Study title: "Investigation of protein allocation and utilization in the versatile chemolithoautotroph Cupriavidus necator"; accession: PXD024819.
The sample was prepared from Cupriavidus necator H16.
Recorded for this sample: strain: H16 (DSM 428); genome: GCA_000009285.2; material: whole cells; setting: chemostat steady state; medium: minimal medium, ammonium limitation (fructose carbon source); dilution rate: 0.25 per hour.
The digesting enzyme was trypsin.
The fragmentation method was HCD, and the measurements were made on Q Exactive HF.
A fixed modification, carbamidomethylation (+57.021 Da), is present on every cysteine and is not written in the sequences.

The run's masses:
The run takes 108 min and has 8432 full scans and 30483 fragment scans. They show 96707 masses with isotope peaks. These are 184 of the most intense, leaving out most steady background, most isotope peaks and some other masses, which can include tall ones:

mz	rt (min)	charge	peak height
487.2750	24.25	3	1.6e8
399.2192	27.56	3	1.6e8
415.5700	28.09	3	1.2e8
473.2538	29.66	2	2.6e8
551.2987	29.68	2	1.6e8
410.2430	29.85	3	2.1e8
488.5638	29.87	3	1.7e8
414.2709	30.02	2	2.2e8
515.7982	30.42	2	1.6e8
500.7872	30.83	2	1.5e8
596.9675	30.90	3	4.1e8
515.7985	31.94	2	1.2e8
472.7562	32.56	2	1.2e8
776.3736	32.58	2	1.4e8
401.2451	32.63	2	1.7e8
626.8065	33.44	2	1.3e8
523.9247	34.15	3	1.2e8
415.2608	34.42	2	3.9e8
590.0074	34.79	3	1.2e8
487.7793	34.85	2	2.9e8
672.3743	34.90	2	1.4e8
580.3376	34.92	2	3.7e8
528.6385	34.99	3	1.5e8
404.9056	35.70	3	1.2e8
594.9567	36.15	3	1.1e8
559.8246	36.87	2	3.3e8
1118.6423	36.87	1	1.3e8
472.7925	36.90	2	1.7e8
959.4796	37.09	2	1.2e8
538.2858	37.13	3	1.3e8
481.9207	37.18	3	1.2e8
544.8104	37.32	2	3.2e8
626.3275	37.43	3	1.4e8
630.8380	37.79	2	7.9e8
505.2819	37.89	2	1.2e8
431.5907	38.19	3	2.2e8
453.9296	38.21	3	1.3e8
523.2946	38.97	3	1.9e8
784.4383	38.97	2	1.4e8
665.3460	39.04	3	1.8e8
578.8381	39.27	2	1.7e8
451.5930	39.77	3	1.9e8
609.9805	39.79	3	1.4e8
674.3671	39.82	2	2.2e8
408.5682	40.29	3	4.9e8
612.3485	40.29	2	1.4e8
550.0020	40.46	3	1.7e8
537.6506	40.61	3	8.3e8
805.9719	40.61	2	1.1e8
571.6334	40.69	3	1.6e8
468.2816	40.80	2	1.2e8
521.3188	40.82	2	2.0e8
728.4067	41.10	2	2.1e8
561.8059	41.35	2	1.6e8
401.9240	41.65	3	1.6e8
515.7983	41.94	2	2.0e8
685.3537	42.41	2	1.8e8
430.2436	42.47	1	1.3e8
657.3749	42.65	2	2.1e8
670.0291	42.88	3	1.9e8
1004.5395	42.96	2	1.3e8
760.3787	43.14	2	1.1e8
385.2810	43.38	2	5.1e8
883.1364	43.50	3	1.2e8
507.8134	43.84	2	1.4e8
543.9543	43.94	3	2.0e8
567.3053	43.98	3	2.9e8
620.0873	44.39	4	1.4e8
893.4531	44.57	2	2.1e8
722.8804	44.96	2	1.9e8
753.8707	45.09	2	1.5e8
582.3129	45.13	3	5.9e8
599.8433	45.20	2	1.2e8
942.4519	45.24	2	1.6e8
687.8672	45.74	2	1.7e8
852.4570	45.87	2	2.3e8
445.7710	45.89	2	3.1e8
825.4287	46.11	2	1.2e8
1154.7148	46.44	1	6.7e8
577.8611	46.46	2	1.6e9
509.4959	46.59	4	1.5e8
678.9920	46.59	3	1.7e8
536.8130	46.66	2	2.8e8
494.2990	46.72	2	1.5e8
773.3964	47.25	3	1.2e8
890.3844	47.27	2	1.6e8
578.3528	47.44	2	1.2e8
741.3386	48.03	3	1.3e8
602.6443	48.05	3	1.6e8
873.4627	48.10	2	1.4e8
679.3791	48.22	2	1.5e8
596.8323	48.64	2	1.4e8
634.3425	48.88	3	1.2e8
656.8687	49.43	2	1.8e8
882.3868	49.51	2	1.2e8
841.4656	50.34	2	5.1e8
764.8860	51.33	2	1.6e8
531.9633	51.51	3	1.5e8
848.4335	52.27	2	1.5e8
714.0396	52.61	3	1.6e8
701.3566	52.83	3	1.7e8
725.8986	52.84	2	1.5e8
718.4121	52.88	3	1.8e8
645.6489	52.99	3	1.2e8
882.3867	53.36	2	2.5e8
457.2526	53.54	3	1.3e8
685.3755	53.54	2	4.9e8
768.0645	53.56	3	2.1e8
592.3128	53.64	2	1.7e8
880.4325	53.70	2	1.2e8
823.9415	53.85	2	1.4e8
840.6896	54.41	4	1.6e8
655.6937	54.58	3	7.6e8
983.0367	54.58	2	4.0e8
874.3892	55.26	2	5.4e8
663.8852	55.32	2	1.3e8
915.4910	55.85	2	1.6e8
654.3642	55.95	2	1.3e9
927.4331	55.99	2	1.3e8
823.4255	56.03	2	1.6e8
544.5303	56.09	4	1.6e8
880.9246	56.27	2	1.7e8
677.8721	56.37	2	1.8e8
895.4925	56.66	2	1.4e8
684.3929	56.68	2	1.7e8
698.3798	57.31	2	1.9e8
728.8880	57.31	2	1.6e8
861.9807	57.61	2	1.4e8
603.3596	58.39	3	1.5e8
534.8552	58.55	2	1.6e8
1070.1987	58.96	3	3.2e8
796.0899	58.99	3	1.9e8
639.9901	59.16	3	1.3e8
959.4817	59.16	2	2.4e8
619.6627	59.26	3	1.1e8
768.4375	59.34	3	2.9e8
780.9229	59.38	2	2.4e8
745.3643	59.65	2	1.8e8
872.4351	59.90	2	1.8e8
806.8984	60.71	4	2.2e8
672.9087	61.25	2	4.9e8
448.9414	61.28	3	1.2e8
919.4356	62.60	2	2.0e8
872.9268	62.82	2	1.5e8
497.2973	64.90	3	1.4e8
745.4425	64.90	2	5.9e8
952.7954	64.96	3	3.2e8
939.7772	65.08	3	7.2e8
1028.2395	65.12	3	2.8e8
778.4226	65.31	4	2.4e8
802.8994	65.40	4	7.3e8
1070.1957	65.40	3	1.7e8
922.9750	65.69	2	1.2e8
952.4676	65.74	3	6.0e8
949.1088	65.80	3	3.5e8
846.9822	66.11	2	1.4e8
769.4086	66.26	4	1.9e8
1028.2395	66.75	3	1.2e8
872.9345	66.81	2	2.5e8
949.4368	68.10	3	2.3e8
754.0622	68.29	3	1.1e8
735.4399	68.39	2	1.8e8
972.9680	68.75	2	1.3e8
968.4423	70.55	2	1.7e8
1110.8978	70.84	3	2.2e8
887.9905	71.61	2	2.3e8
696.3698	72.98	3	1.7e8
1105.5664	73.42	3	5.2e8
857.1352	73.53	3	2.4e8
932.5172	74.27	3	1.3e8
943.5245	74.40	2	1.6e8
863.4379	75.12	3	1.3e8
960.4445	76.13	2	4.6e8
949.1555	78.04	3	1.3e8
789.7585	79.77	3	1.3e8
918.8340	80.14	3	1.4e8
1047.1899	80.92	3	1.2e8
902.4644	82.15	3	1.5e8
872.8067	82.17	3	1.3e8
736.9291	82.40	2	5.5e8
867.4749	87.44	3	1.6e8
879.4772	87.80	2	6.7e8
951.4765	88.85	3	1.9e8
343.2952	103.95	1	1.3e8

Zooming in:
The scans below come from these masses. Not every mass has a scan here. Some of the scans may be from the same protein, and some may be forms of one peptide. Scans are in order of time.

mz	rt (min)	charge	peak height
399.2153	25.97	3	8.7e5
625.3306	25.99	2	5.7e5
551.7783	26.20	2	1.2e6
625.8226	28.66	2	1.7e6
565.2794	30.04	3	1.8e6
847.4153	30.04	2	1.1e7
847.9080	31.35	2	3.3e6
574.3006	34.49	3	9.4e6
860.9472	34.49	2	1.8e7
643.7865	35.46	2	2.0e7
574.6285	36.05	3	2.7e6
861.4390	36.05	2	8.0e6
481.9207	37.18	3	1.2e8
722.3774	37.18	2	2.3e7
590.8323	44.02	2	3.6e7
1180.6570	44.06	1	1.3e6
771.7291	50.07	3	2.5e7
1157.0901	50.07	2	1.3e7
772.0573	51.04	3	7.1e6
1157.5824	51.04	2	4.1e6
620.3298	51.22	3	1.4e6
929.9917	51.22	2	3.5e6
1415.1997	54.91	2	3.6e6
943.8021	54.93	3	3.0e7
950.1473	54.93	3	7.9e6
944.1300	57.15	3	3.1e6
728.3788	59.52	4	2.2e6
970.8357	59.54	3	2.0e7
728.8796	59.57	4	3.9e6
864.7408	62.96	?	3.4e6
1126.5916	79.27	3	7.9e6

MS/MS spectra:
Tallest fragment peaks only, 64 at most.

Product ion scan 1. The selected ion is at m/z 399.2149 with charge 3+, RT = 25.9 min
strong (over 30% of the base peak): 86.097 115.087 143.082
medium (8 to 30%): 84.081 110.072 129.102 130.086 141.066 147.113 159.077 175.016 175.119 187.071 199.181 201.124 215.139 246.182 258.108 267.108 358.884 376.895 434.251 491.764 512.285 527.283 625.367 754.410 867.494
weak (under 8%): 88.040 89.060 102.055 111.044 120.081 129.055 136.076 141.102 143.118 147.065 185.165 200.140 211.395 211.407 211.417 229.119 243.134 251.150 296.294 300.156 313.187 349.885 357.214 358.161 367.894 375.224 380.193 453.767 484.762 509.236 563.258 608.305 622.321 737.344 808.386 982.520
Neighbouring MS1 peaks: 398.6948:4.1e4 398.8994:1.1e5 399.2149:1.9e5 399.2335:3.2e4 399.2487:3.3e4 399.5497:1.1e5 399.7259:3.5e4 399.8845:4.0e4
Hits: {"AAADLELHEVK": "confident"}
Protein: Flagellin (fliC, Q0JYN2)
Assignments: 147.113: y(1), 246.182: y(2), 375.224: y(3), 512.285: y(4), 625.367: y(5), 313.187: y(5)++, 754.410: y(6), 867.494: y(7), 434.251: y(7)++, 982.520: y(8), 491.764: y(8)++, 527.283: y(9)++, 143.082: b(2), 129.102: y(1)-H2O, 130.086: y(1)-NH3, 357.214: y(3)-H2O, 115.087: a(2), 159.077: internal AD-CO, 187.071: internal AD, 201.124: internal DL-CO, 215.139: internal LE-CO, 229.119: internal DL, 243.134: internal LE, 251.150: internal LH, 258.108: internal AAD, 267.108: internal HE, 300.156: internal ADL, 358.161: internal DLE, 380.193: internal ELH, 509.236: internal ELHE, 84.081: imm K-NH3, 86.097: imm L/I, 88.040: imm D, 102.055: imm E, 110.072: imm H

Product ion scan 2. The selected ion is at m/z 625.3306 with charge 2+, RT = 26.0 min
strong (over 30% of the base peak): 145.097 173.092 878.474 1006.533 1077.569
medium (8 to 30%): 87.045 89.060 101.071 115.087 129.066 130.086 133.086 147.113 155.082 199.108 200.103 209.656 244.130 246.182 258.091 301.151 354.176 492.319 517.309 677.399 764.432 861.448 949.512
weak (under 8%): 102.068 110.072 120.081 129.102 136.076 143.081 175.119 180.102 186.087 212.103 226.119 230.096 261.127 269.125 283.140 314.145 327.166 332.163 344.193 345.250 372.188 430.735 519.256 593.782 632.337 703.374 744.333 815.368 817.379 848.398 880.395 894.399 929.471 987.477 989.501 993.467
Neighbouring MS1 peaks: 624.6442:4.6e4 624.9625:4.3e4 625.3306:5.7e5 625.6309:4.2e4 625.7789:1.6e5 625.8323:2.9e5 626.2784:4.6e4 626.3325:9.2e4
Hits: {"TAAGANSGQFVVK": "confident"}
Protein: Flagellin (fliC, Q0JYN2)
Assignments: 147.113: y(1), 246.182: y(2), 345.250: y(3), 492.319: y(4), 677.399: y(6), 764.432: y(7), 878.474: y(8), 949.512: y(9), 1006.533: y(10), 1077.569: y(11), 173.092: b(2), 244.130: b(3), 301.151: b(4), 372.188: b(5), 129.102: y(1)-H2O, 130.086: y(1)-NH3, 861.448: y(8)-NH3, 430.735: y(8)-H2O++, 989.501: y(10)-NH3, 155.082: b(2)-H2O, 226.119: b(3)-H2O, 283.140: b(4)-H2O, 354.176: b(5)-H2O, 145.097: a(2), 344.193: a(5), 115.087: internal AA-CO, 129.066: internal AG, 143.081: internal AA, 186.087: internal AN, 200.103: internal AAG, 314.145: internal AGAN, 101.071: imm Q, 120.081: imm F

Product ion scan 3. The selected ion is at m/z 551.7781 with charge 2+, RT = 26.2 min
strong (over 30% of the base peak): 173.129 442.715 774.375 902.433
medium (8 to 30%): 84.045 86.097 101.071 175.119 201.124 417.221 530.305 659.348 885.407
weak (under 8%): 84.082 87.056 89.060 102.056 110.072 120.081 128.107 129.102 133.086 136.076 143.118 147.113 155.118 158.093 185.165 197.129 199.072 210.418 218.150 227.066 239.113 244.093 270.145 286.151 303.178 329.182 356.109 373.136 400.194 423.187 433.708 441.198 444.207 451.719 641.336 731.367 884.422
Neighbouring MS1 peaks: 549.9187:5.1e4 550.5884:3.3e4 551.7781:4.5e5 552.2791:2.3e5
Hits: {"SIQDEINQR": "confident"}
Protein: Flagellin (fliC, Q0JYN2)
Assignments: 175.119: y(1), 303.178: y(2), 417.221: y(3), 530.305: y(4), 659.348: y(5), 774.375: y(6), 902.433: y(7), 451.719: y(7)++, 201.124: b(2), 329.182: b(3), 444.207: b(4), 158.093: y(1)-NH3, 286.151: y(2)-NH3, 400.194: y(3)-NH3, 641.336: y(5)-H2O, 884.422: y(7)-H2O, 885.407: y(7)-NH3, 442.715: y(7)-H2O++, 173.129: a(2), 244.093: internal QD, 373.136: internal QDE, 84.045: imm E-H2O, 86.097: imm L/I, 87.056: imm N, 101.071: imm Q, 102.056: imm E

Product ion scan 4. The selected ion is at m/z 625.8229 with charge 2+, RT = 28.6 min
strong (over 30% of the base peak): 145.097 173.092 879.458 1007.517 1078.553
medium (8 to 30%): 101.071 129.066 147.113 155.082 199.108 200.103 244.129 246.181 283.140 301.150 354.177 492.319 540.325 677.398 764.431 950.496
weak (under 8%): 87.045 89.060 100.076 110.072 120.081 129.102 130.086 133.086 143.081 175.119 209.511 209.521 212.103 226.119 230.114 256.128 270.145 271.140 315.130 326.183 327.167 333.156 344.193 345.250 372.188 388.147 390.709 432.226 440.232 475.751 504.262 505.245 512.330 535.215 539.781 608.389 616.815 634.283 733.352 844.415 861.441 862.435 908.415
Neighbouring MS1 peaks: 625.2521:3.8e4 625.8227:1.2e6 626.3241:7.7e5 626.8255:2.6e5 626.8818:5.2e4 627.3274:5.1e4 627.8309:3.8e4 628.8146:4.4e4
Relative to scan 2, the neutral mass is about 0.98 Da heavier. Shared peaks include that scan's b(4), b(5), y(1), y(2), y(3), y(4), y(6) and y(7). Shifted by that mass: that scan's y(8) to 879.458, y(9) to 950.496, y(10) to 1007.517, y(11) to 1078.553.
Hits: {"TAAGAN(deam)SGQFVVK": "confident"}
Protein: Flagellin (fliC, Q0JYN2)
Assignments: 147.113: y(1), 246.181: y(2), 345.250: y(3), 492.319: y(4), 677.398: y(6), 764.431: y(7), 879.458: y(8), 440.232: y(8)++, 950.496: y(9), 475.751: y(9)++, 1007.517: y(10), 504.262: y(10)++, 1078.553: y(11), 539.781: y(11)++, 173.092: b(2), 244.129: b(3), 301.150: b(4), 372.188: b(5), 129.102: y(1)-H2O, 130.086: y(1)-NH3, 861.441: y(8)-H2O, 862.435: y(8)-NH3, 155.082: b(2)-H2O, 226.119: b(3)-H2O, 283.140: b(4)-H2O, 354.177: b(5)-H2O, 145.097: a(2), 344.193: a(5), 616.815: precursor-H2O++, 129.066: internal AG, 143.081: internal AA, 200.103: internal AAG, 271.140: internal AAGA, 315.130: internal AGAN(deam), 333.156: internal GQF, 388.147: internal N(deam)SGQ, 432.226: internal GQFV, 101.071: imm Q, 120.081: imm F

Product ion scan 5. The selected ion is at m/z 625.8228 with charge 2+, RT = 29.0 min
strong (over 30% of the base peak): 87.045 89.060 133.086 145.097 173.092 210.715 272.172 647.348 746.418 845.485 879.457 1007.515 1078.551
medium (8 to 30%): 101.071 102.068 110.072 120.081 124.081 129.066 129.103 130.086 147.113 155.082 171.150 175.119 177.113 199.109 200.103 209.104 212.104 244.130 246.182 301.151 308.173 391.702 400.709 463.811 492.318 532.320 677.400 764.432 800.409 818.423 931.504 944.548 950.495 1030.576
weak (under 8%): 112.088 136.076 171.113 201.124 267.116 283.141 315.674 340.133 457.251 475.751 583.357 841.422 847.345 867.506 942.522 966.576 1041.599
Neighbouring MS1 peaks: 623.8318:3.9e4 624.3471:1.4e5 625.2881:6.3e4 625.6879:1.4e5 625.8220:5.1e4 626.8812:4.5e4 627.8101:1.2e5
Same precursor as scan 4 and at about the same time. Shared peaks include that scan's y(4), y(6), y(7), y(8), y(9), y(9)++, y(10) and y(11).
Hits: {"TAAGAN(deam)SGQFVVK": "confident"}
Protein: Flagellin (fliC, Q0JYN2)
Assignments: 147.113: y(1), 246.182: y(2), 492.318: y(4), 677.400: y(6), 764.432: y(7), 879.457: y(8), 950.495: y(9), 475.751: y(9)++, 1007.515: y(10), 1078.551: y(11), 173.092: b(2), 244.130: b(3), 301.151: b(4), 129.103: y(1)-H2O, 130.086: y(1)-NH3, 746.418: y(7)-H2O, 155.082: b(2)-H2O, 283.141: b(4)-H2O, 145.097: a(2), 129.066: internal AG, 200.103: internal AAG, 101.071: imm Q, 120.081: imm F

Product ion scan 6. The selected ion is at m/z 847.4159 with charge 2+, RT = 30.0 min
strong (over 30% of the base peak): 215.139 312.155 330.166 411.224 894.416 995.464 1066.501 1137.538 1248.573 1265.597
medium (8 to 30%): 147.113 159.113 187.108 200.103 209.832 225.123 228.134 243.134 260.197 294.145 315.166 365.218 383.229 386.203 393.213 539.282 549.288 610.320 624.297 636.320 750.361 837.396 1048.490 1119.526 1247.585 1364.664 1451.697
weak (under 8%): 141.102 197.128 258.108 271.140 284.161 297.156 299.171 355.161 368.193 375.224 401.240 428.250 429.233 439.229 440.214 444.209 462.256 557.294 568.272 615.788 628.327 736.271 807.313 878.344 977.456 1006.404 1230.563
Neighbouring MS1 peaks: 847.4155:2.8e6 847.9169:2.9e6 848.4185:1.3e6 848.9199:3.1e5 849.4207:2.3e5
Hits: {"ELSVQAATGSNSSSDLK": "confident"}
Protein: Flagellin (fliC, Q0JYN2)
Assignments: 147.113: y(1), 260.197: y(2), 375.224: y(3), 462.256: y(4), 549.288: y(5), 636.320: y(6), 750.361: y(7), 837.396: y(8), 894.416: y(9), 995.464: y(10), 1066.501: y(11), 1137.538: y(12), 1265.597: y(13), 1364.664: y(14), 1451.697: y(15), 243.134: b(2), 330.166: b(3), 429.233: b(4), 557.294: b(5), 628.327: b(6), 977.456: y(10)-H2O, 1048.490: y(11)-H2O, 1119.526: y(12)-H2O, 1247.585: y(13)-H2O, 1248.573: y(13)-NH3, 624.297: y(13)-H2O++, 225.123: b(2)-H2O, 312.155: b(3)-H2O, 411.224: b(4)-H2O, 539.282: b(5)-H2O, 610.320: b(6)-H2O, 215.139: a(2), 401.240: a(4), 159.113: internal SV-CO, 187.108: internal SV, 200.103: internal QA, 228.134: internal VQ, 271.140: internal QAA, 297.156: internal SVQ-H2O, 299.171: internal VQA, 315.166: internal SVQ, 386.203: internal SVQA, 428.250: internal LSVQ

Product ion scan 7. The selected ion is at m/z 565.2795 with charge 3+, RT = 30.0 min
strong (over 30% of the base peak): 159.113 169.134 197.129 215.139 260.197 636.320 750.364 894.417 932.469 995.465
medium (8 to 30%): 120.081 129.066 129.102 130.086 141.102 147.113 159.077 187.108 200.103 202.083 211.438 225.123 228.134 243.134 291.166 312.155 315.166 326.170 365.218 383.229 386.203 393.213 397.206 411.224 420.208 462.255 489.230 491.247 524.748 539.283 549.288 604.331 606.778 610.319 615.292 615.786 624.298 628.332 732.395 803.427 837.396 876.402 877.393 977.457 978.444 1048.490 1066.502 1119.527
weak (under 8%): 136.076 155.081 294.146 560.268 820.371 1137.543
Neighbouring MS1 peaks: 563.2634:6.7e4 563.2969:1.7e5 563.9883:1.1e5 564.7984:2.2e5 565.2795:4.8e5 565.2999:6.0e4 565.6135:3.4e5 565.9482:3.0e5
The same neutral mass as scan 6, in a different charge state and at about the same time. Recurring here: scan 6's y(5), y(6), y(7), y(8), y(9), y(10), y(11) and y(12).
Hits: {"ELSVQAATGSNSSSDLK": "confident"}
Protein: Flagellin (fliC, Q0JYN2)
Assignments: 147.113: y(1), 260.197: y(2), 462.255: y(4), 549.288: y(5), 636.320: y(6), 750.364: y(7), 837.396: y(8), 894.417: y(9), 995.465: y(10), 1066.502: y(11), 1137.543: y(12), 243.134: b(2), 628.332: b(6), 129.102: y(1)-H2O, 130.086: y(1)-NH3, 820.371: y(8)-NH3, 876.402: y(9)-H2O, 877.393: y(9)-NH3, 977.457: y(10)-H2O, 978.444: y(10)-NH3, 489.230: y(10)-H2O++, 1048.490: y(11)-H2O, 524.748: y(11)-H2O++, 1119.527: y(12)-H2O, 560.268: y(12)-H2O++, 624.298: y(13)-H2O++, 225.123: b(2)-H2O, 312.155: b(3)-H2O, 411.224: b(4)-H2O, 539.283: b(5)-H2O, 610.319: b(6)-H2O, 215.139: a(2), 159.077: internal TG, 159.113: internal SV-CO, 187.108: internal SV, 200.103: internal QA, 202.083: internal SN, 228.134: internal VQ, 315.166: internal SVQ, 386.203: internal SVQA

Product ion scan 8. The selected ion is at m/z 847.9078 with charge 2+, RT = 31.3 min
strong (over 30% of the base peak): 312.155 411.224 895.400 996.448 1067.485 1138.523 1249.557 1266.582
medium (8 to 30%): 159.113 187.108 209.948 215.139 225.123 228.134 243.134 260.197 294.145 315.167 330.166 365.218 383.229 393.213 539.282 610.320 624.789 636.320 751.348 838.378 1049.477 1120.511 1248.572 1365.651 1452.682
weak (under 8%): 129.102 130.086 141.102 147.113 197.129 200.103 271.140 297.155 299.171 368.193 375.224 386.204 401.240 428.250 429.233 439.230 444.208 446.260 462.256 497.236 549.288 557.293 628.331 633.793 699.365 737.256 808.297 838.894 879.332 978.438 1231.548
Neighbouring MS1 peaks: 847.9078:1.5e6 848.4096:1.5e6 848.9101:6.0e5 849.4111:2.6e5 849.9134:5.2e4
Compared with scan 6, the neutral mass is about 0.98 Da heavier. Recurring here: that scan's b(5), b(6), y(1), y(2), y(3), y(4), y(5) and y(6). Moved by the same mass: scan 6's y(7) to 751.348, y(8) to 838.378, y(9) to 895.400, y(10) to 996.448, y(11) to 1067.485.
Hits: {"ELSVQAATGSN(deam)SSSDLK": "confident"}
Protein: Flagellin (fliC, Q0JYN2)
Assignments: 147.113: y(1), 260.197: y(2), 375.224: y(3), 462.256: y(4), 549.288: y(5), 636.320: y(6), 751.348: y(7), 838.378: y(8), 895.400: y(9), 996.448: y(10), 1067.485: y(11), 1138.523: y(12), 1266.582: y(13), 633.793: y(13)++, 1365.651: y(14), 1452.682: y(15), 243.134: b(2), 330.166: b(3), 429.233: b(4), 557.293: b(5), 628.331: b(6), 699.365: b(7), 129.102: y(1)-H2O, 130.086: y(1)-NH3, 978.438: y(10)-H2O, 1049.477: y(11)-H2O, 1120.511: y(12)-H2O, 1248.572: y(13)-H2O, 1249.557: y(13)-NH3, 624.789: y(13)-H2O++, 225.123: b(2)-H2O, 312.155: b(3)-H2O, 411.224: b(4)-H2O, 539.282: b(5)-H2O, 610.320: b(6)-H2O, 215.139: a(2), 401.240: a(4), 159.113: internal SV-CO, 187.108: internal SV, 200.103: internal QA, 228.134: internal VQ, 271.140: internal QAA, 297.155: internal SVQ-H2O, 299.171: internal VQA, 315.167: internal SVQ, 386.204: internal SVQA, 428.250: internal LSVQ

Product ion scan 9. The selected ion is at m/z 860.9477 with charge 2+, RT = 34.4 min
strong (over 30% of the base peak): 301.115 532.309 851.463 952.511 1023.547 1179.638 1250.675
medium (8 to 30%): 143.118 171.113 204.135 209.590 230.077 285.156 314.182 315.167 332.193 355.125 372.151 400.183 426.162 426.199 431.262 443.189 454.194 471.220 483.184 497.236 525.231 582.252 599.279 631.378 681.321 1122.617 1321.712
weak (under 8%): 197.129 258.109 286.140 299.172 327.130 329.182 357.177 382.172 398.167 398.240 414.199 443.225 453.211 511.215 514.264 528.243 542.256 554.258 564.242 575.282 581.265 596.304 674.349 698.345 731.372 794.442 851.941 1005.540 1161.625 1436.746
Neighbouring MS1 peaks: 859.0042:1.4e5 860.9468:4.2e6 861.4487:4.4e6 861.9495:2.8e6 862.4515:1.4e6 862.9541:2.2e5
Hits: {"VANDAAGVATGYVTVQGK": "confident"}
Protein: Flagellin (fliC, Q0JYN2)
Assignments: 204.135: y(2), 332.193: y(3), 431.262: y(4), 532.309: y(5), 631.378: y(6), 794.442: y(7), 851.463: y(8), 952.511: y(9), 1023.547: y(10), 1122.617: y(11), 1179.638: y(12), 1250.675: y(13), 1321.712: y(14), 1436.746: y(15), 171.113: b(2), 285.156: b(3), 400.183: b(4), 471.220: b(5), 542.256: b(6), 599.279: b(7), 698.345: b(8), 314.182: y(3)-H2O, 315.167: y(3)-NH3, 1005.540: y(10)-H2O, 1161.625: y(12)-H2O, 382.172: b(4)-H2O, 453.211: b(5)-H2O, 454.194: b(5)-NH3, 525.231: b(6)-NH3, 581.265: b(7)-H2O, 582.252: b(7)-NH3, 681.321: b(8)-NH3, 143.118: a(2), 443.225: a(5), 514.264: a(6), 851.941: precursor-H2O++, 230.077: internal ND, 258.109: internal DAA, 299.172: internal AAGV, 301.115: internal AND, 329.182: internal TVQ, 372.151: internal ANDA

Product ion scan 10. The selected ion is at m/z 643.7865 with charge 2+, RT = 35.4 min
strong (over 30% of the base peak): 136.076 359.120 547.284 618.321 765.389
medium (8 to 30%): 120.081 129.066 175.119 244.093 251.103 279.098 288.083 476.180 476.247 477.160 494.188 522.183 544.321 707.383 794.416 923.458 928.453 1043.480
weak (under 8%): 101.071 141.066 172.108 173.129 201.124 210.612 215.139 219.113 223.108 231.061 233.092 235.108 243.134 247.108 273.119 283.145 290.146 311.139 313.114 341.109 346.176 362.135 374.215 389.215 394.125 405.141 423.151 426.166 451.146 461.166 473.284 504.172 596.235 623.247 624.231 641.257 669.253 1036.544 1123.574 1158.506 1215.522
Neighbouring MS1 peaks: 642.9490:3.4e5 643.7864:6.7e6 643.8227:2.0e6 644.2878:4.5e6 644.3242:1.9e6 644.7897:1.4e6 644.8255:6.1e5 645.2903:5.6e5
Hits: {"AGDDYFAASVDR": "confident"}
Protein: Flagellin (fliC, Q0JYN2)
Assignments: 175.119: y(1), 290.146: y(2), 389.215: y(3), 476.247: y(4), 547.284: y(5), 618.321: y(6), 765.389: y(7), 928.453: y(8), 1043.480: y(9), 1158.506: y(10), 1215.522: y(11), 129.066: b(2), 244.093: b(3), 359.120: b(4), 522.183: b(5), 669.253: b(6), 273.119: y(2)-NH3, 341.109: b(4)-H2O, 504.172: b(5)-H2O, 101.071: a(2), 494.188: a(5), 641.257: a(6), 219.113: internal FA, 231.061: internal DD, 251.103: internal DY-CO, 279.098: internal DY, 283.145: internal YF-CO, 288.083: internal GDD, 311.139: internal YF, 394.125: internal DDY, 426.166: internal DYF, 451.146: internal GDDY, 120.081: imm F, 136.076: imm Y

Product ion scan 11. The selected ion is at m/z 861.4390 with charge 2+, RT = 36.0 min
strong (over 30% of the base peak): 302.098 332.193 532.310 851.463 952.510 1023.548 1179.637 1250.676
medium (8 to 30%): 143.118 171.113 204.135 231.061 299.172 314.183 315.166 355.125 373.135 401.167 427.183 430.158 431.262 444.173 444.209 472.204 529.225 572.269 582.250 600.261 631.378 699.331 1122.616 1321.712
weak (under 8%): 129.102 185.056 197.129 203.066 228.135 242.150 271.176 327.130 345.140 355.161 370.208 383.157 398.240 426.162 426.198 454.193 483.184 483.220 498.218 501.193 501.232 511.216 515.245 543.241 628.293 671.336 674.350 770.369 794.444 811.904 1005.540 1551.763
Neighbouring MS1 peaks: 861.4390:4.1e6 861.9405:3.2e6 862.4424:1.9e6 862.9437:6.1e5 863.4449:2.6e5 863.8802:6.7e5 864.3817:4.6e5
Relative to scan 9, the neutral mass is about 0.98 Da heavier. Shared peaks include that scan's y(7), y(8), y(9), y(10), y(11), y(12), y(13) and y(14). Shifted by that mass: that scan's b(4) to 401.167, b(5) to 472.204, b(6) to 543.241, b(7) to 600.261, b(8) to 699.331.
Hits: {"VAN(deam)DAAGVATGYVTVQGK": "confident"}
Protein: Flagellin (fliC, Q0JYN2)
Assignments: 204.135: y(2), 332.193: y(3), 431.262: y(4), 532.310: y(5), 631.378: y(6), 794.444: y(7), 851.463: y(8), 952.510: y(9), 1023.548: y(10), 1122.616: y(11), 1179.637: y(12), 1250.676: y(13), 1321.712: y(14), 1551.763: y(16), 811.904: y(17)++, 171.113: b(2), 401.167: b(4), 472.204: b(5), 543.241: b(6), 600.261: b(7), 699.331: b(8), 770.369: b(9), 129.102: y(1)-H2O, 314.183: y(3)-H2O, 315.166: y(3)-NH3, 1005.540: y(10)-H2O, 383.157: b(4)-H2O, 454.193: b(5)-H2O, 582.250: b(7)-H2O, 143.118: a(2), 444.209: a(5), 515.245: a(6), 572.269: a(7), 671.336: a(8), 203.066: internal N(deam)D-CO, 228.135: internal VQ, 231.061: internal N(deam)D, 299.172: internal AAGV, 302.098: internal AN(deam)D, 373.135: internal AN(deam)DA

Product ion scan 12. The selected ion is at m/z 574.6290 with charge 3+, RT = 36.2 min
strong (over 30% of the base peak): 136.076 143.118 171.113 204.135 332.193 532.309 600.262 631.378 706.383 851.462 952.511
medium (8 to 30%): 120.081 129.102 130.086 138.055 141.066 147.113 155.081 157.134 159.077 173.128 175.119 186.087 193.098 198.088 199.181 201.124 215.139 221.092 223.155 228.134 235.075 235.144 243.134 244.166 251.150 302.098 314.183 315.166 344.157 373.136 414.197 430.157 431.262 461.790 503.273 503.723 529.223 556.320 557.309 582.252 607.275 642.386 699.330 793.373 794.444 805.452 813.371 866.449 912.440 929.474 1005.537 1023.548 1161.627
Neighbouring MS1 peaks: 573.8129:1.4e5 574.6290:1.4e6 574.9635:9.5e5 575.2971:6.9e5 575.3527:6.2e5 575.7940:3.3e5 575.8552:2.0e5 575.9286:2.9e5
The same neutral mass as scan 11, at another charge and at about the same time. The peaks in common include that scan's y(3), y(4), y(5), y(6), y(7), y(8), y(9) and y(10).
Hits: {"VAN(deam)DAAGVATGYVTVQGK": "probable"}
Protein: Flagellin (fliC, Q0JYN2)
Assignments: 147.113: y(1), 204.135: y(2), 332.193: y(3), 431.262: y(4), 532.309: y(5), 631.378: y(6), 794.444: y(7), 851.462: y(8), 952.511: y(9), 1023.548: y(10), 171.113: b(2), 600.262: b(7), 699.330: b(8), 129.102: y(1)-H2O, 130.086: y(1)-NH3, 314.183: y(3)-H2O, 315.166: y(3)-NH3, 1005.537: y(10)-H2O, 503.273: y(10)-H2O++, 1161.627: y(12)-H2O, 582.252: b(7)-H2O, 143.118: a(2), 141.066: internal TG-H2O, 159.077: internal TG, 173.128: internal VT-CO, 186.087: internal QG, 193.098: internal GY-CO, 201.124: internal VT, 221.092: internal GY, 228.134: internal VQ, 302.098: internal AN(deam)D, 373.136: internal AN(deam)DA, 136.076: imm Y

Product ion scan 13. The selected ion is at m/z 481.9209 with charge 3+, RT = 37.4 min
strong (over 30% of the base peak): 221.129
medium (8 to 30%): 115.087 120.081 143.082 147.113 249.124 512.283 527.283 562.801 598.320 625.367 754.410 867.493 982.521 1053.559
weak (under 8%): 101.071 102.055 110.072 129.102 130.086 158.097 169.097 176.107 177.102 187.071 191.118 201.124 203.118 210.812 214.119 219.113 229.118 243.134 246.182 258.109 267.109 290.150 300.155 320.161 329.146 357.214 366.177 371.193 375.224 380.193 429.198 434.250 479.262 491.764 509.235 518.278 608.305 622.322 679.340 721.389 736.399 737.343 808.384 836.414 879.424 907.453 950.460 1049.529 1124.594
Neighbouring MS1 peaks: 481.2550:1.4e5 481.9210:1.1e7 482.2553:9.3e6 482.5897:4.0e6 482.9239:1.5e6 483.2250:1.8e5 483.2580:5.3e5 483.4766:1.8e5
Compared with scan 1, the neutral mass is about 248.12 Da heavier. The peaks in common include scan 1's y(4), y(5), y(6), y(7), y(7)++, y(8), y(8)++ and y(9)++.
Hits: {"TFAAADLELHEVK": "confident"}
Protein: Flagellin (fliC, Q0JYN2)
Assignments: 147.113: y(1), 246.182: y(2), 375.224: y(3), 512.283: y(4), 625.367: y(5), 754.410: y(6), 867.493: y(7), 434.250: y(7)++, 982.521: y(8), 491.764: y(8)++, 1053.559: y(9), 527.283: y(9)++, 1124.594: y(10), 562.801: y(10)++, 598.320: y(11)++, 249.124: b(2), 320.161: b(3), 129.102: y(1)-H2O, 130.086: y(1)-NH3, 357.214: y(3)-H2O, 736.399: y(6)-H2O, 518.278: y(9)-H2O++, 221.129: a(2), 115.087: internal AA-CO, 143.082: internal AA, 187.071: internal AD, 191.118: internal FA-CO, 201.124: internal DL-CO, 214.119: internal AAA, 219.113: internal FA, 229.118: internal DL, 243.134: internal LE, 258.109: internal AAD, 267.109: internal HE, 290.150: internal FAA, 300.155: internal ADL, 329.146: internal AAAD, 366.177: internal HEV, 371.193: internal AADL, 380.193: internal ELH, 429.198: internal ADLE, 479.262: internal LHEV, 509.235: internal ELHE, 102.055: imm E, 110.072: imm H, 120.081: imm F

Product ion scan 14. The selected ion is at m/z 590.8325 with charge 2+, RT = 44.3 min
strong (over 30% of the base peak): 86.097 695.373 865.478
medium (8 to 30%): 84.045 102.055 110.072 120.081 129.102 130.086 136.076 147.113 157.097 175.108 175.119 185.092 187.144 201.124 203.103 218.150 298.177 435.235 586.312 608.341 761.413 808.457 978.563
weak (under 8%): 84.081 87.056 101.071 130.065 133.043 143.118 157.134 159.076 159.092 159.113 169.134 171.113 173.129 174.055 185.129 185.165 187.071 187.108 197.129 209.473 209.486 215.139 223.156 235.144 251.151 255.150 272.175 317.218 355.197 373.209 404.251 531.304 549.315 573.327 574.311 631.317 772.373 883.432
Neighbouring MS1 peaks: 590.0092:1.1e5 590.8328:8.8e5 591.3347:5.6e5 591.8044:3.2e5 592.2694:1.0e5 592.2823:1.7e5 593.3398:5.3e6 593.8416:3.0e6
Hits: {"TTLGLSGFSVAK": "confident"}
Protein: Flagellin (fliC, Q0JYN2)
Assignments: 147.113: y(1), 218.150: y(2), 317.218: y(3), 404.251: y(4), 608.341: y(6), 695.373: y(7), 808.457: y(8), 865.478: y(9), 978.563: y(10), 203.103: b(2), 373.209: b(4), 573.327: b(6), 129.102: y(1)-H2O, 130.086: y(1)-NH3, 201.124: y(2)-NH3, 531.304: y(11)-H2O++, 185.092: b(2)-H2O, 298.177: b(3)-H2O, 355.197: b(4)-H2O, 175.108: a(2), 143.118: internal LG-CO, 159.113: internal SV-CO, 171.113: internal LG, 187.108: internal SV, 187.144: internal TL-CO, 197.129: internal TL-H2O, 215.139: internal TL, 84.081: imm K-NH3, 86.097: imm L/I, 120.081: imm F

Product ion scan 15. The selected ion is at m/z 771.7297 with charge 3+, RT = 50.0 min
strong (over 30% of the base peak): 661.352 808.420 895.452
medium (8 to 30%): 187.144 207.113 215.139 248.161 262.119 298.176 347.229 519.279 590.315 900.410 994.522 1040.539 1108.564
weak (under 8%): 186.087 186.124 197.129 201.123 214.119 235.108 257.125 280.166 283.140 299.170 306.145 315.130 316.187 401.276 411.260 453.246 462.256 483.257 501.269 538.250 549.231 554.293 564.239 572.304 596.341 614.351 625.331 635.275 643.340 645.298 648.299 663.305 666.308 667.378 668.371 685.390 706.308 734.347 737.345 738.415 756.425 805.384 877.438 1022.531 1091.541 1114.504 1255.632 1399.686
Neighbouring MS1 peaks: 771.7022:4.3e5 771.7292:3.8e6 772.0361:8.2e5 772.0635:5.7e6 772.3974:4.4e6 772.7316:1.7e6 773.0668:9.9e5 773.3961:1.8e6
Hits: {"ITTINAAAGTGSFNVSFAAGDVTK": "confident"}
Protein: Flagellin (fliC, Q0JYN2)
Assignments: 248.161: y(2), 347.229: y(3), 462.256: y(4), 519.279: y(5), 590.315: y(6), 661.352: y(7), 808.420: y(8), 895.452: y(9), 994.522: y(10), 1108.564: y(11), 1255.632: y(12), 1399.686: y(14), 215.139: b(2), 316.187: b(3), 614.351: b(6), 685.390: b(7), 756.425: b(8), 501.269: y(5)-H2O, 572.304: y(6)-H2O, 643.340: y(7)-H2O, 877.438: y(9)-H2O, 1091.541: y(11)-NH3, 197.129: b(2)-H2O, 298.176: b(3)-H2O, 411.260: b(4)-H2O, 596.341: b(6)-H2O, 667.378: b(7)-H2O, 738.415: b(8)-H2O, 1040.539: b(12)-H2O, 187.144: a(2), 186.087: internal NA, 186.124: internal NV-CO, 201.123: internal VT, 207.113: internal SF-CO, 214.119: internal NV, 235.108: internal SF, 257.125: internal NAA, 262.119: internal FN, 299.170: internal INA, 306.145: internal SFA, 315.130: internal AAGD

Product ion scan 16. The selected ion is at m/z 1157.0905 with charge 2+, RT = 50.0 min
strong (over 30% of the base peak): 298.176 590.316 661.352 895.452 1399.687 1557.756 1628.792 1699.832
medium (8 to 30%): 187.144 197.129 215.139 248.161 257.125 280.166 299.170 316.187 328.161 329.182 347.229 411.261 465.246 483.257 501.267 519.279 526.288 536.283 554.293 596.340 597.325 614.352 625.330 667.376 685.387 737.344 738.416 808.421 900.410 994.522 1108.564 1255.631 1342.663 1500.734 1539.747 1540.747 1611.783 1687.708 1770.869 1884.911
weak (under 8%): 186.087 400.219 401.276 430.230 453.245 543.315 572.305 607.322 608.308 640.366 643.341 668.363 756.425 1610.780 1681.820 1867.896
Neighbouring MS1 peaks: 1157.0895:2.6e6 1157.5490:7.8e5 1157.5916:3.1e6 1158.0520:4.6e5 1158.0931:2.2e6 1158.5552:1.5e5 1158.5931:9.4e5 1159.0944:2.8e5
Same neutral mass as scan 15, in a different charge state and at about the same time. Shared peaks include scan 15's y(6), y(7), y(8), y(9), y(10), y(11), y(12) and y(14).
Hits: {"ITTINAAAGTGSFNVSFAAGDVTK": "confident"}
Protein: Flagellin (fliC, Q0JYN2)
Assignments: 248.161: y(2), 347.229: y(3), 519.279: y(5), 590.316: y(6), 661.352: y(7), 808.421: y(8), 895.452: y(9), 994.522: y(10), 1108.564: y(11), 1255.631: y(12), 1342.663: y(13), 1399.687: y(14), 1500.734: y(15), 1557.756: y(16), 1628.792: y(17), 1699.832: y(18), 1770.869: y(19), 1884.911: y(20), 215.139: b(2), 316.187: b(3), 543.315: b(5), 614.352: b(6), 685.387: b(7), 756.425: b(8), 501.267: y(5)-H2O, 572.305: y(6)-H2O, 643.341: y(7)-H2O, 1539.747: y(16)-H2O, 1610.780: y(17)-H2O, 1681.820: y(18)-H2O, 1867.896: y(20)-NH3, 197.129: b(2)-H2O, 298.176: b(3)-H2O, 411.261: b(4)-H2O, 526.288: b(5)-NH3, 596.340: b(6)-H2O, 597.325: b(6)-NH3, 667.376: b(7)-H2O, 668.363: b(7)-NH3, 738.416: b(8)-H2O, 187.144: a(2), 186.087: internal NA, 257.125: internal NAA, 299.170: internal INA, 328.161: internal NAAA, 329.182: internal TIN, 400.219: internal TINA, 430.230: internal TTIN, 1540.747: y(16)-H2O isotope, 1611.783: y(17)-H2O isotope

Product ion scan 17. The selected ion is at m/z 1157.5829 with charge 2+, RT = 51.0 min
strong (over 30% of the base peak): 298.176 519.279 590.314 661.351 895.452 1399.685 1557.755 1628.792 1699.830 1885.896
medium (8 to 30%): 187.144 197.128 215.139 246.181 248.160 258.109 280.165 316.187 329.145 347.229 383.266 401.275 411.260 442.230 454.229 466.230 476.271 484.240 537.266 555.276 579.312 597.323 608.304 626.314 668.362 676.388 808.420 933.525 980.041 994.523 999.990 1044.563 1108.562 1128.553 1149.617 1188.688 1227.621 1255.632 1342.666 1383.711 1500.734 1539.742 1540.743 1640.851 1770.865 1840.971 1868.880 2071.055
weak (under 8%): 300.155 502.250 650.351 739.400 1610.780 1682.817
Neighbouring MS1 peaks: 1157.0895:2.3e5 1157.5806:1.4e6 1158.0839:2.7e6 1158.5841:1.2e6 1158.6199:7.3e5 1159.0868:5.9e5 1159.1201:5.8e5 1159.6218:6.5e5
Against scan 15, this peptide measures about 0.98 Da heavier. Shared peaks include scan 15's y(6), y(7), y(8), y(9), y(10), y(11), y(12) and y(14).
Hits: {"ITTIN(deam)AAAGTGSFNVSFAAGDVTK": "confident"}
Protein: Flagellin (fliC, Q0JYN2)
Assignments: 248.160: y(2), 347.229: y(3), 519.279: y(5), 590.314: y(6), 661.351: y(7), 808.420: y(8), 895.452: y(9), 994.523: y(10), 1108.562: y(11), 1255.632: y(12), 1342.666: y(13), 1399.685: y(14), 1500.734: y(15), 1557.755: y(16), 1628.792: y(17), 1699.830: y(18), 1770.865: y(19), 1885.896: y(20), 999.990: y(21)++, 215.139: b(2), 316.187: b(3), 502.250: y(5)-NH3, 1539.742: y(16)-H2O, 1610.780: y(17)-H2O, 1868.880: y(20)-NH3, 197.128: b(2)-H2O, 298.176: b(3)-H2O, 411.260: b(4)-H2O, 597.323: b(6)-H2O, 668.362: b(7)-H2O, 739.400: b(8)-H2O, 187.144: a(2), 258.109: internal N(deam)AA, 300.155: internal IN(deam)A, 329.145: internal N(deam)AAA, 1540.743: y(16)-H2O isotope

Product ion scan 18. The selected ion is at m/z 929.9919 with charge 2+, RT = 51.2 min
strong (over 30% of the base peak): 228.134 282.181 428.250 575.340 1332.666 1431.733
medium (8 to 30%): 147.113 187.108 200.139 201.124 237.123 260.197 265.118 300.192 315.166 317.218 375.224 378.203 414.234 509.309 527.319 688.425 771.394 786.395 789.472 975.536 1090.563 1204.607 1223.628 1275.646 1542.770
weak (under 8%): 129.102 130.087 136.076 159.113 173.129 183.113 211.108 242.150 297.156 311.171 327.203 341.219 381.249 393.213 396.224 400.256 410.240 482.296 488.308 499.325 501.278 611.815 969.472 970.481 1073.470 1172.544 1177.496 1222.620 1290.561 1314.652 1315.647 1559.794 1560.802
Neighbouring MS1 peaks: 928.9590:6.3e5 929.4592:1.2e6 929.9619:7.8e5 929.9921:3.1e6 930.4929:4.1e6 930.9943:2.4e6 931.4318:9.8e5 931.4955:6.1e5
Hits: {"LSVQVGANDGETISIDLK": "confident"}
Protein: Flagellin (fliC, Q0JYN2)
Assignments: 147.113: y(1), 260.197: y(2), 375.224: y(3), 488.308: y(4), 575.340: y(5), 688.425: y(6), 789.472: y(7), 975.536: y(9), 1090.563: y(10), 1204.607: y(11), 1275.646: y(12), 1332.666: y(13), 1431.733: y(14), 1559.794: y(15), 201.124: b(2), 300.192: b(3), 428.250: b(4), 527.319: b(5), 129.102: y(1)-H2O, 130.087: y(1)-NH3, 1314.652: y(13)-H2O, 1315.647: y(13)-NH3, 1542.770: y(15)-NH3, 771.394: y(15)-H2O++, 183.113: b(2)-H2O, 282.181: b(3)-H2O, 410.240: b(4)-H2O, 509.309: b(5)-H2O, 173.129: a(2), 400.256: a(4), 499.325: a(5), 159.113: internal SV-CO, 187.108: internal SV, 200.139: internal VQ-CO, 228.134: internal VQ, 297.156: internal SVQ-H2O, 315.166: internal SVQ, 327.203: internal VQV, 414.234: internal SVQV, 1560.802: y(15) isotope

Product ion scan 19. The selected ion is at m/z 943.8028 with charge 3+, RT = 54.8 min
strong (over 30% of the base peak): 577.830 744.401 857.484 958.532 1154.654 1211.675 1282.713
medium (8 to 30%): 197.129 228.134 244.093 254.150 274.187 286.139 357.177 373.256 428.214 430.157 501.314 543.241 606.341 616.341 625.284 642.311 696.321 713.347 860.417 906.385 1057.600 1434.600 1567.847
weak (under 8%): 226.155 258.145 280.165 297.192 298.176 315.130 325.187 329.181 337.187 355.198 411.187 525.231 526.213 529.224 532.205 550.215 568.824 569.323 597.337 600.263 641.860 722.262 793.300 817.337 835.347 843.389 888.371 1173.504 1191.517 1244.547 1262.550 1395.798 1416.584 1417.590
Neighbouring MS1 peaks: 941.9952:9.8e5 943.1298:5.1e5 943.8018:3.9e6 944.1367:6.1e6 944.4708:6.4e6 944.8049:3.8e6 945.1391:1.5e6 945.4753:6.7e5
Hits: {"LNEADVAFDDTAN(deam)GIAGPVTLQDQVVR": "probable"}
Protein: Flagellin (fliC, Q0JYN2)
Assignments: 274.187: y(2), 373.256: y(3), 501.314: y(4), 616.341: y(5), 744.401: y(6), 857.484: y(7), 958.532: y(8), 1057.600: y(9), 1154.654: y(10), 577.830: y(10)++, 1211.675: y(11), 606.341: y(11)++, 1282.713: y(12), 641.860: y(12)++, 1395.798: y(13), 1567.847: y(15), 228.134: b(2), 357.177: b(3), 428.214: b(4), 543.241: b(5), 642.311: b(6), 713.347: b(7), 860.417: b(8), 1191.517: b(11), 1262.550: b(12), 1434.600: b(14), 568.824: y(10)-H2O++, 569.323: y(10)-NH3++, 597.337: y(11)-H2O++, 411.187: b(4)-NH3, 525.231: b(5)-H2O, 526.213: b(5)-NH3, 625.284: b(6)-NH3, 696.321: b(7)-NH3, 843.389: b(8)-NH3, 1173.504: b(11)-H2O, 1244.547: b(12)-H2O, 1416.584: b(14)-H2O, 329.181: a(3), 197.129: internal PV, 244.093: internal NE, 254.150: internal GPV, 280.165: internal PVT-H2O, 286.139: internal ADV, 298.176: internal PVT, 315.130: internal NEA, 325.187: internal AGPV, 355.198: internal GPVT, 430.157: internal NEAD, 1417.590: b(14)-H2O isotope

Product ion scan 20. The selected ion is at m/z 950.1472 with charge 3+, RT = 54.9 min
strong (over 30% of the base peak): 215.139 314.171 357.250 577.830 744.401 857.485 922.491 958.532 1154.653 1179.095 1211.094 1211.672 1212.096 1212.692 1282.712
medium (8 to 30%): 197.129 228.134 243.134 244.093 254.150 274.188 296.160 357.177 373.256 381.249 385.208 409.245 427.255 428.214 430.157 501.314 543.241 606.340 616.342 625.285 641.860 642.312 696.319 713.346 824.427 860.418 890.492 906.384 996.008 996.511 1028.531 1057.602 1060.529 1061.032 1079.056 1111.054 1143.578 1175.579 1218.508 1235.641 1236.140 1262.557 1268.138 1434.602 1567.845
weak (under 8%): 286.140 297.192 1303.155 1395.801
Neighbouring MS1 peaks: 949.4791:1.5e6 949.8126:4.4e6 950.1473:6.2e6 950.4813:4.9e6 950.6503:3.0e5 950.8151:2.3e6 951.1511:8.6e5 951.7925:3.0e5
Hits: {"LNEADVAFDDTANGISAAVTLQDQLVR via the M+2 peak": "probable"}
Protein: a variant or close relative of Flagellin (fliC, Q0JYN2)
Assignments: 274.188: y(2), 228.134: b(2), 357.177: b(3), 428.214: b(4), 543.241: b(5), 642.312: b(6), 713.346: b(7), 860.418: b(8), 1262.557: b(12), 1282.712: y(12)-H2O, 641.860: y(12)-H2O++, 1395.801: y(13)-H2O, 1567.845: y(15)-NH3, 625.285: b(6)-NH3, 696.319: b(7)-NH3

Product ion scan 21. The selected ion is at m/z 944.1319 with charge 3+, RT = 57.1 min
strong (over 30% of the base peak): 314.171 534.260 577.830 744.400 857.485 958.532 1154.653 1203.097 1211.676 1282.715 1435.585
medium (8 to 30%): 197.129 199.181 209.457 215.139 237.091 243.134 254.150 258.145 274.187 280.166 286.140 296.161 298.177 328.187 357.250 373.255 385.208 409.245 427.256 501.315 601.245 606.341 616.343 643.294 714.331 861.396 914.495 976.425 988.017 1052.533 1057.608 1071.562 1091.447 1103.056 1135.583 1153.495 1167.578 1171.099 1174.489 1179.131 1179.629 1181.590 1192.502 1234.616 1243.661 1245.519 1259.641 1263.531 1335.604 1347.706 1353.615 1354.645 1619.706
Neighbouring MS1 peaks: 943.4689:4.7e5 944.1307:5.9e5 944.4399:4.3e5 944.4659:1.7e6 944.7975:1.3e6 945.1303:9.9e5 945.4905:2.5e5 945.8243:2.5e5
Against scan 19, the neutral mass is about 0.99 Da heavier. Recurring here: that scan's y(7), y(8), y(9), y(10), y(10)++, y(11), y(11)++ and y(12). Shifted by that mass: scan 19's b(6) to 643.294, b(7) to 714.331, b(8) to 861.396, b(11) to 1192.502, b(12) to 1263.531.
Hits: {"LN(deam)EADVAFDDTAN(deam)GIAGPVTLQDQVVR": "probable"}
Protein: Flagellin (fliC, Q0JYN2)
Assignments: 274.187: y(2), 373.255: y(3), 501.315: y(4), 616.343: y(5), 744.400: y(6), 857.485: y(7), 958.532: y(8), 1057.608: y(9), 1154.653: y(10), 577.830: y(10)++, 1211.676: y(11), 606.341: y(11)++, 1282.715: y(12), 643.294: b(6), 714.331: b(7), 861.396: b(8), 976.425: b(9), 1091.447: b(10), 1192.502: b(11), 1263.531: b(12), 1435.585: b(14), 1619.706: b(16), 1174.489: b(11)-H2O, 1245.519: b(12)-H2O, 197.129: internal PV, 215.139: internal TL, 254.150: internal GPV, 280.166: internal PVT-H2O, 286.140: internal ADV, 298.177: internal PVT

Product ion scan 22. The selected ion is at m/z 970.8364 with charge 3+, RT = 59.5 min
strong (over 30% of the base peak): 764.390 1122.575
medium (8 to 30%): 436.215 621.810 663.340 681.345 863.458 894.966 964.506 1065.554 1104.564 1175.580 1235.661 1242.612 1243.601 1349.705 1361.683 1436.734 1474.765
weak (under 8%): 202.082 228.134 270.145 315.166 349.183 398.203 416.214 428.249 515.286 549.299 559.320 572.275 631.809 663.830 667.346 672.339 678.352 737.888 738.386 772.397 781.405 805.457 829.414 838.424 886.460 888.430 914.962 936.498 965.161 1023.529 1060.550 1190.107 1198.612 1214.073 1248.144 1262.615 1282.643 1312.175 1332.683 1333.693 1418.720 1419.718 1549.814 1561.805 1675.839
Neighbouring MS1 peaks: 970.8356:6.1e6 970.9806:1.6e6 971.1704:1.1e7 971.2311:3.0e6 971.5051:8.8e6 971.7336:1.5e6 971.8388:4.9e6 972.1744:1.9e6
Hits: {"SSLGAVQNRFDSVISNLGTTVTNLSSSR": "confident"}
Protein: Flagellin (fliC, Q0JYN2)
Assignments: 349.183: y(3), 436.215: y(4), 549.299: y(5), 663.340: y(6), 764.390: y(7), 863.458: y(8), 964.506: y(9), 1065.554: y(10), 1122.575: y(11), 1235.661: y(12), 1349.705: y(13), 1436.734: y(14), 1549.814: y(15), 1198.612: y(22)++, 1248.144: y(23)++, 1312.175: y(25)++, 416.214: b(5), 515.286: b(6), 1060.550: b(10), 1175.580: b(11), 1262.615: b(12), 631.809: b(12)++, 1361.683: b(13), 681.345: b(13)++, 1474.765: b(14), 737.888: b(14)++, 1561.805: b(15), 781.405: b(15)++, 1675.839: b(16), 838.424: b(16)++, 894.966: b(17)++, 1104.564: y(11)-H2O, 1332.683: y(13)-NH3, 1418.720: y(14)-H2O, 1419.718: y(14)-NH3, 1190.107: y(22)-NH3++, 270.145: b(3)-H2O, 398.203: b(5)-H2O, 672.339: b(13)-H2O++, 772.397: b(15)-H2O++, 829.414: b(16)-H2O++, 886.460: b(17)-NH3++, 914.962: b(18)-NH3++, 1333.693: a(13), 965.161: precursor-NH3+++, 202.082: internal SN, 228.134: internal VQ, 315.166: internal ISN, 428.249: internal ISNL, 738.386: b(14)++ isotope

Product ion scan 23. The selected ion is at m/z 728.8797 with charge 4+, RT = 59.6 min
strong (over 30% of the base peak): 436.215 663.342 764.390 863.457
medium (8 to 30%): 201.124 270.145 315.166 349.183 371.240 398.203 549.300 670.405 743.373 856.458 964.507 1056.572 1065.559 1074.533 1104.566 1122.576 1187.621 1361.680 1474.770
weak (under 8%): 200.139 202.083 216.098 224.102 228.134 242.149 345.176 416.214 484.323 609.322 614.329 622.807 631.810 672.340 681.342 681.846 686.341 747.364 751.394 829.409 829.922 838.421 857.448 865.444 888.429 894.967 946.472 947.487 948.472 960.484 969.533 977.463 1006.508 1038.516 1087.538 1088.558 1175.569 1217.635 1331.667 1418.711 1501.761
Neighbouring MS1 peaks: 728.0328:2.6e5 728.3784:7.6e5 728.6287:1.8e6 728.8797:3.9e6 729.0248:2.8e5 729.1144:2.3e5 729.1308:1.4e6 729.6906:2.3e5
Hits: {"SSLGAVQNRFDSVISNLGTTVTNLSSSR via the M+2 peak": "confident"}
Protein: Flagellin (fliC, Q0JYN2)
Assignments: 349.183: y(3), 436.215: y(4), 549.300: y(5), 663.342: y(6), 764.390: y(7), 863.457: y(8), 964.507: y(9), 1065.559: y(10), 1122.576: y(11), 345.176: b(4), 416.214: b(5), 631.810: b(12)++, 1361.680: b(13), 681.342: b(13)++, 1474.770: b(14), 838.421: b(16)++, 894.967: b(17)++, 747.364: y(7)-NH3, 947.487: y(9)-NH3, 1104.566: y(11)-H2O, 609.322: y(12)-H2O++, 1418.711: y(14)-H2O, 270.145: b(3)-H2O, 398.203: b(5)-H2O, 622.807: b(12)-H2O++, 672.340: b(13)-H2O++, 200.139: internal VQ-CO, 201.124: internal SL, 202.083: internal SN, 216.098: internal TN, 228.134: internal VQ, 242.149: internal LGA, 315.166: internal ISN, 681.846: b(13)++ isotope

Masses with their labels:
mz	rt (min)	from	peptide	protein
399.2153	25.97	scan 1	AAADLELHEVK	fliC
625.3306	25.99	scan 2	TAAGANSGQFVVK	fliC
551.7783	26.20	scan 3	SIQDEINQR	fliC
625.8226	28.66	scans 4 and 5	TAAGAN(deam)SGQFVVK	fliC
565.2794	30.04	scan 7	ELSVQAATGSNSSSDLK	fliC
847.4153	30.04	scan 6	ELSVQAATGSNSSSDLK	fliC
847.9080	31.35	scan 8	ELSVQAATGSN(deam)SSSDLK	fliC
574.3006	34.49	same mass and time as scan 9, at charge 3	VANDAAGVATGYVTVQGK	fliC
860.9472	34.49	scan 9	VANDAAGVATGYVTVQGK	fliC
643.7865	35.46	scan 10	AGDDYFAASVDR	fliC
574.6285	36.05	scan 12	VAN(deam)DAAGVATGYVTVQGK	fliC
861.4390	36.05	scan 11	VAN(deam)DAAGVATGYVTVQGK	fliC
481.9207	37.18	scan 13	TFAAADLELHEVK	fliC
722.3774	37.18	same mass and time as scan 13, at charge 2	TFAAADLELHEVK	fliC
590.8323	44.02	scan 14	TTLGLSGFSVAK	fliC
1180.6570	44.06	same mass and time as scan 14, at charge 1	TTLGLSGFSVAK	fliC
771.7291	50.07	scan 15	ITTINAAAGTGSFNVSFAAGDVTK	fliC
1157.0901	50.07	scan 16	ITTINAAAGTGSFNVSFAAGDVTK	fliC
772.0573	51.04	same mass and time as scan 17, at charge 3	ITTIN(deam)AAAGTGSFNVSFAAGDVTK	fliC
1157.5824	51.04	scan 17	ITTIN(deam)AAAGTGSFNVSFAAGDVTK	fliC
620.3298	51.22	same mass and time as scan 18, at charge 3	LSVQVGANDGETISIDLK	fliC
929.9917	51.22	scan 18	LSVQVGANDGETISIDLK	fliC
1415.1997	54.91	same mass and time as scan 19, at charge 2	LNEADVAFDDTAN(deam)GIAGPVTLQDQVVR	fliC
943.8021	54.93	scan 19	LNEADVAFDDTAN(deam)GIAGPVTLQDQVVR	fliC
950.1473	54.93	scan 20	LNEADVAFDDTANGISAAVTLQDQLVR via the M+2 peak	a variant or close relative of fliC
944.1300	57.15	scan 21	LN(deam)EADVAFDDTAN(deam)GIAGPVTLQDQVVR	fliC
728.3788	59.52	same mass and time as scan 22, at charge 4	SSLGAVQNRFDSVISNLGTTVTNLSSSR	fliC
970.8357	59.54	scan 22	SSLGAVQNRFDSVISNLGTTVTNLSSSR	fliC
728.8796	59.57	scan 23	SSLGAVQNRFDSVISNLGTTVTNLSSSR via the M+2 peak	fliC
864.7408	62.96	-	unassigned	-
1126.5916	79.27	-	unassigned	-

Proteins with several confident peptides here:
- Scans 1, 2, 3, 4, 5, 6, 7, 8, 9, 10, 11, 12, 13, 14, 15, 16, 17, 18, 19, 20, 21, 22 and 23: 13 peptides of Flagellin (fliC, Q0JYN2) or of its close relatives.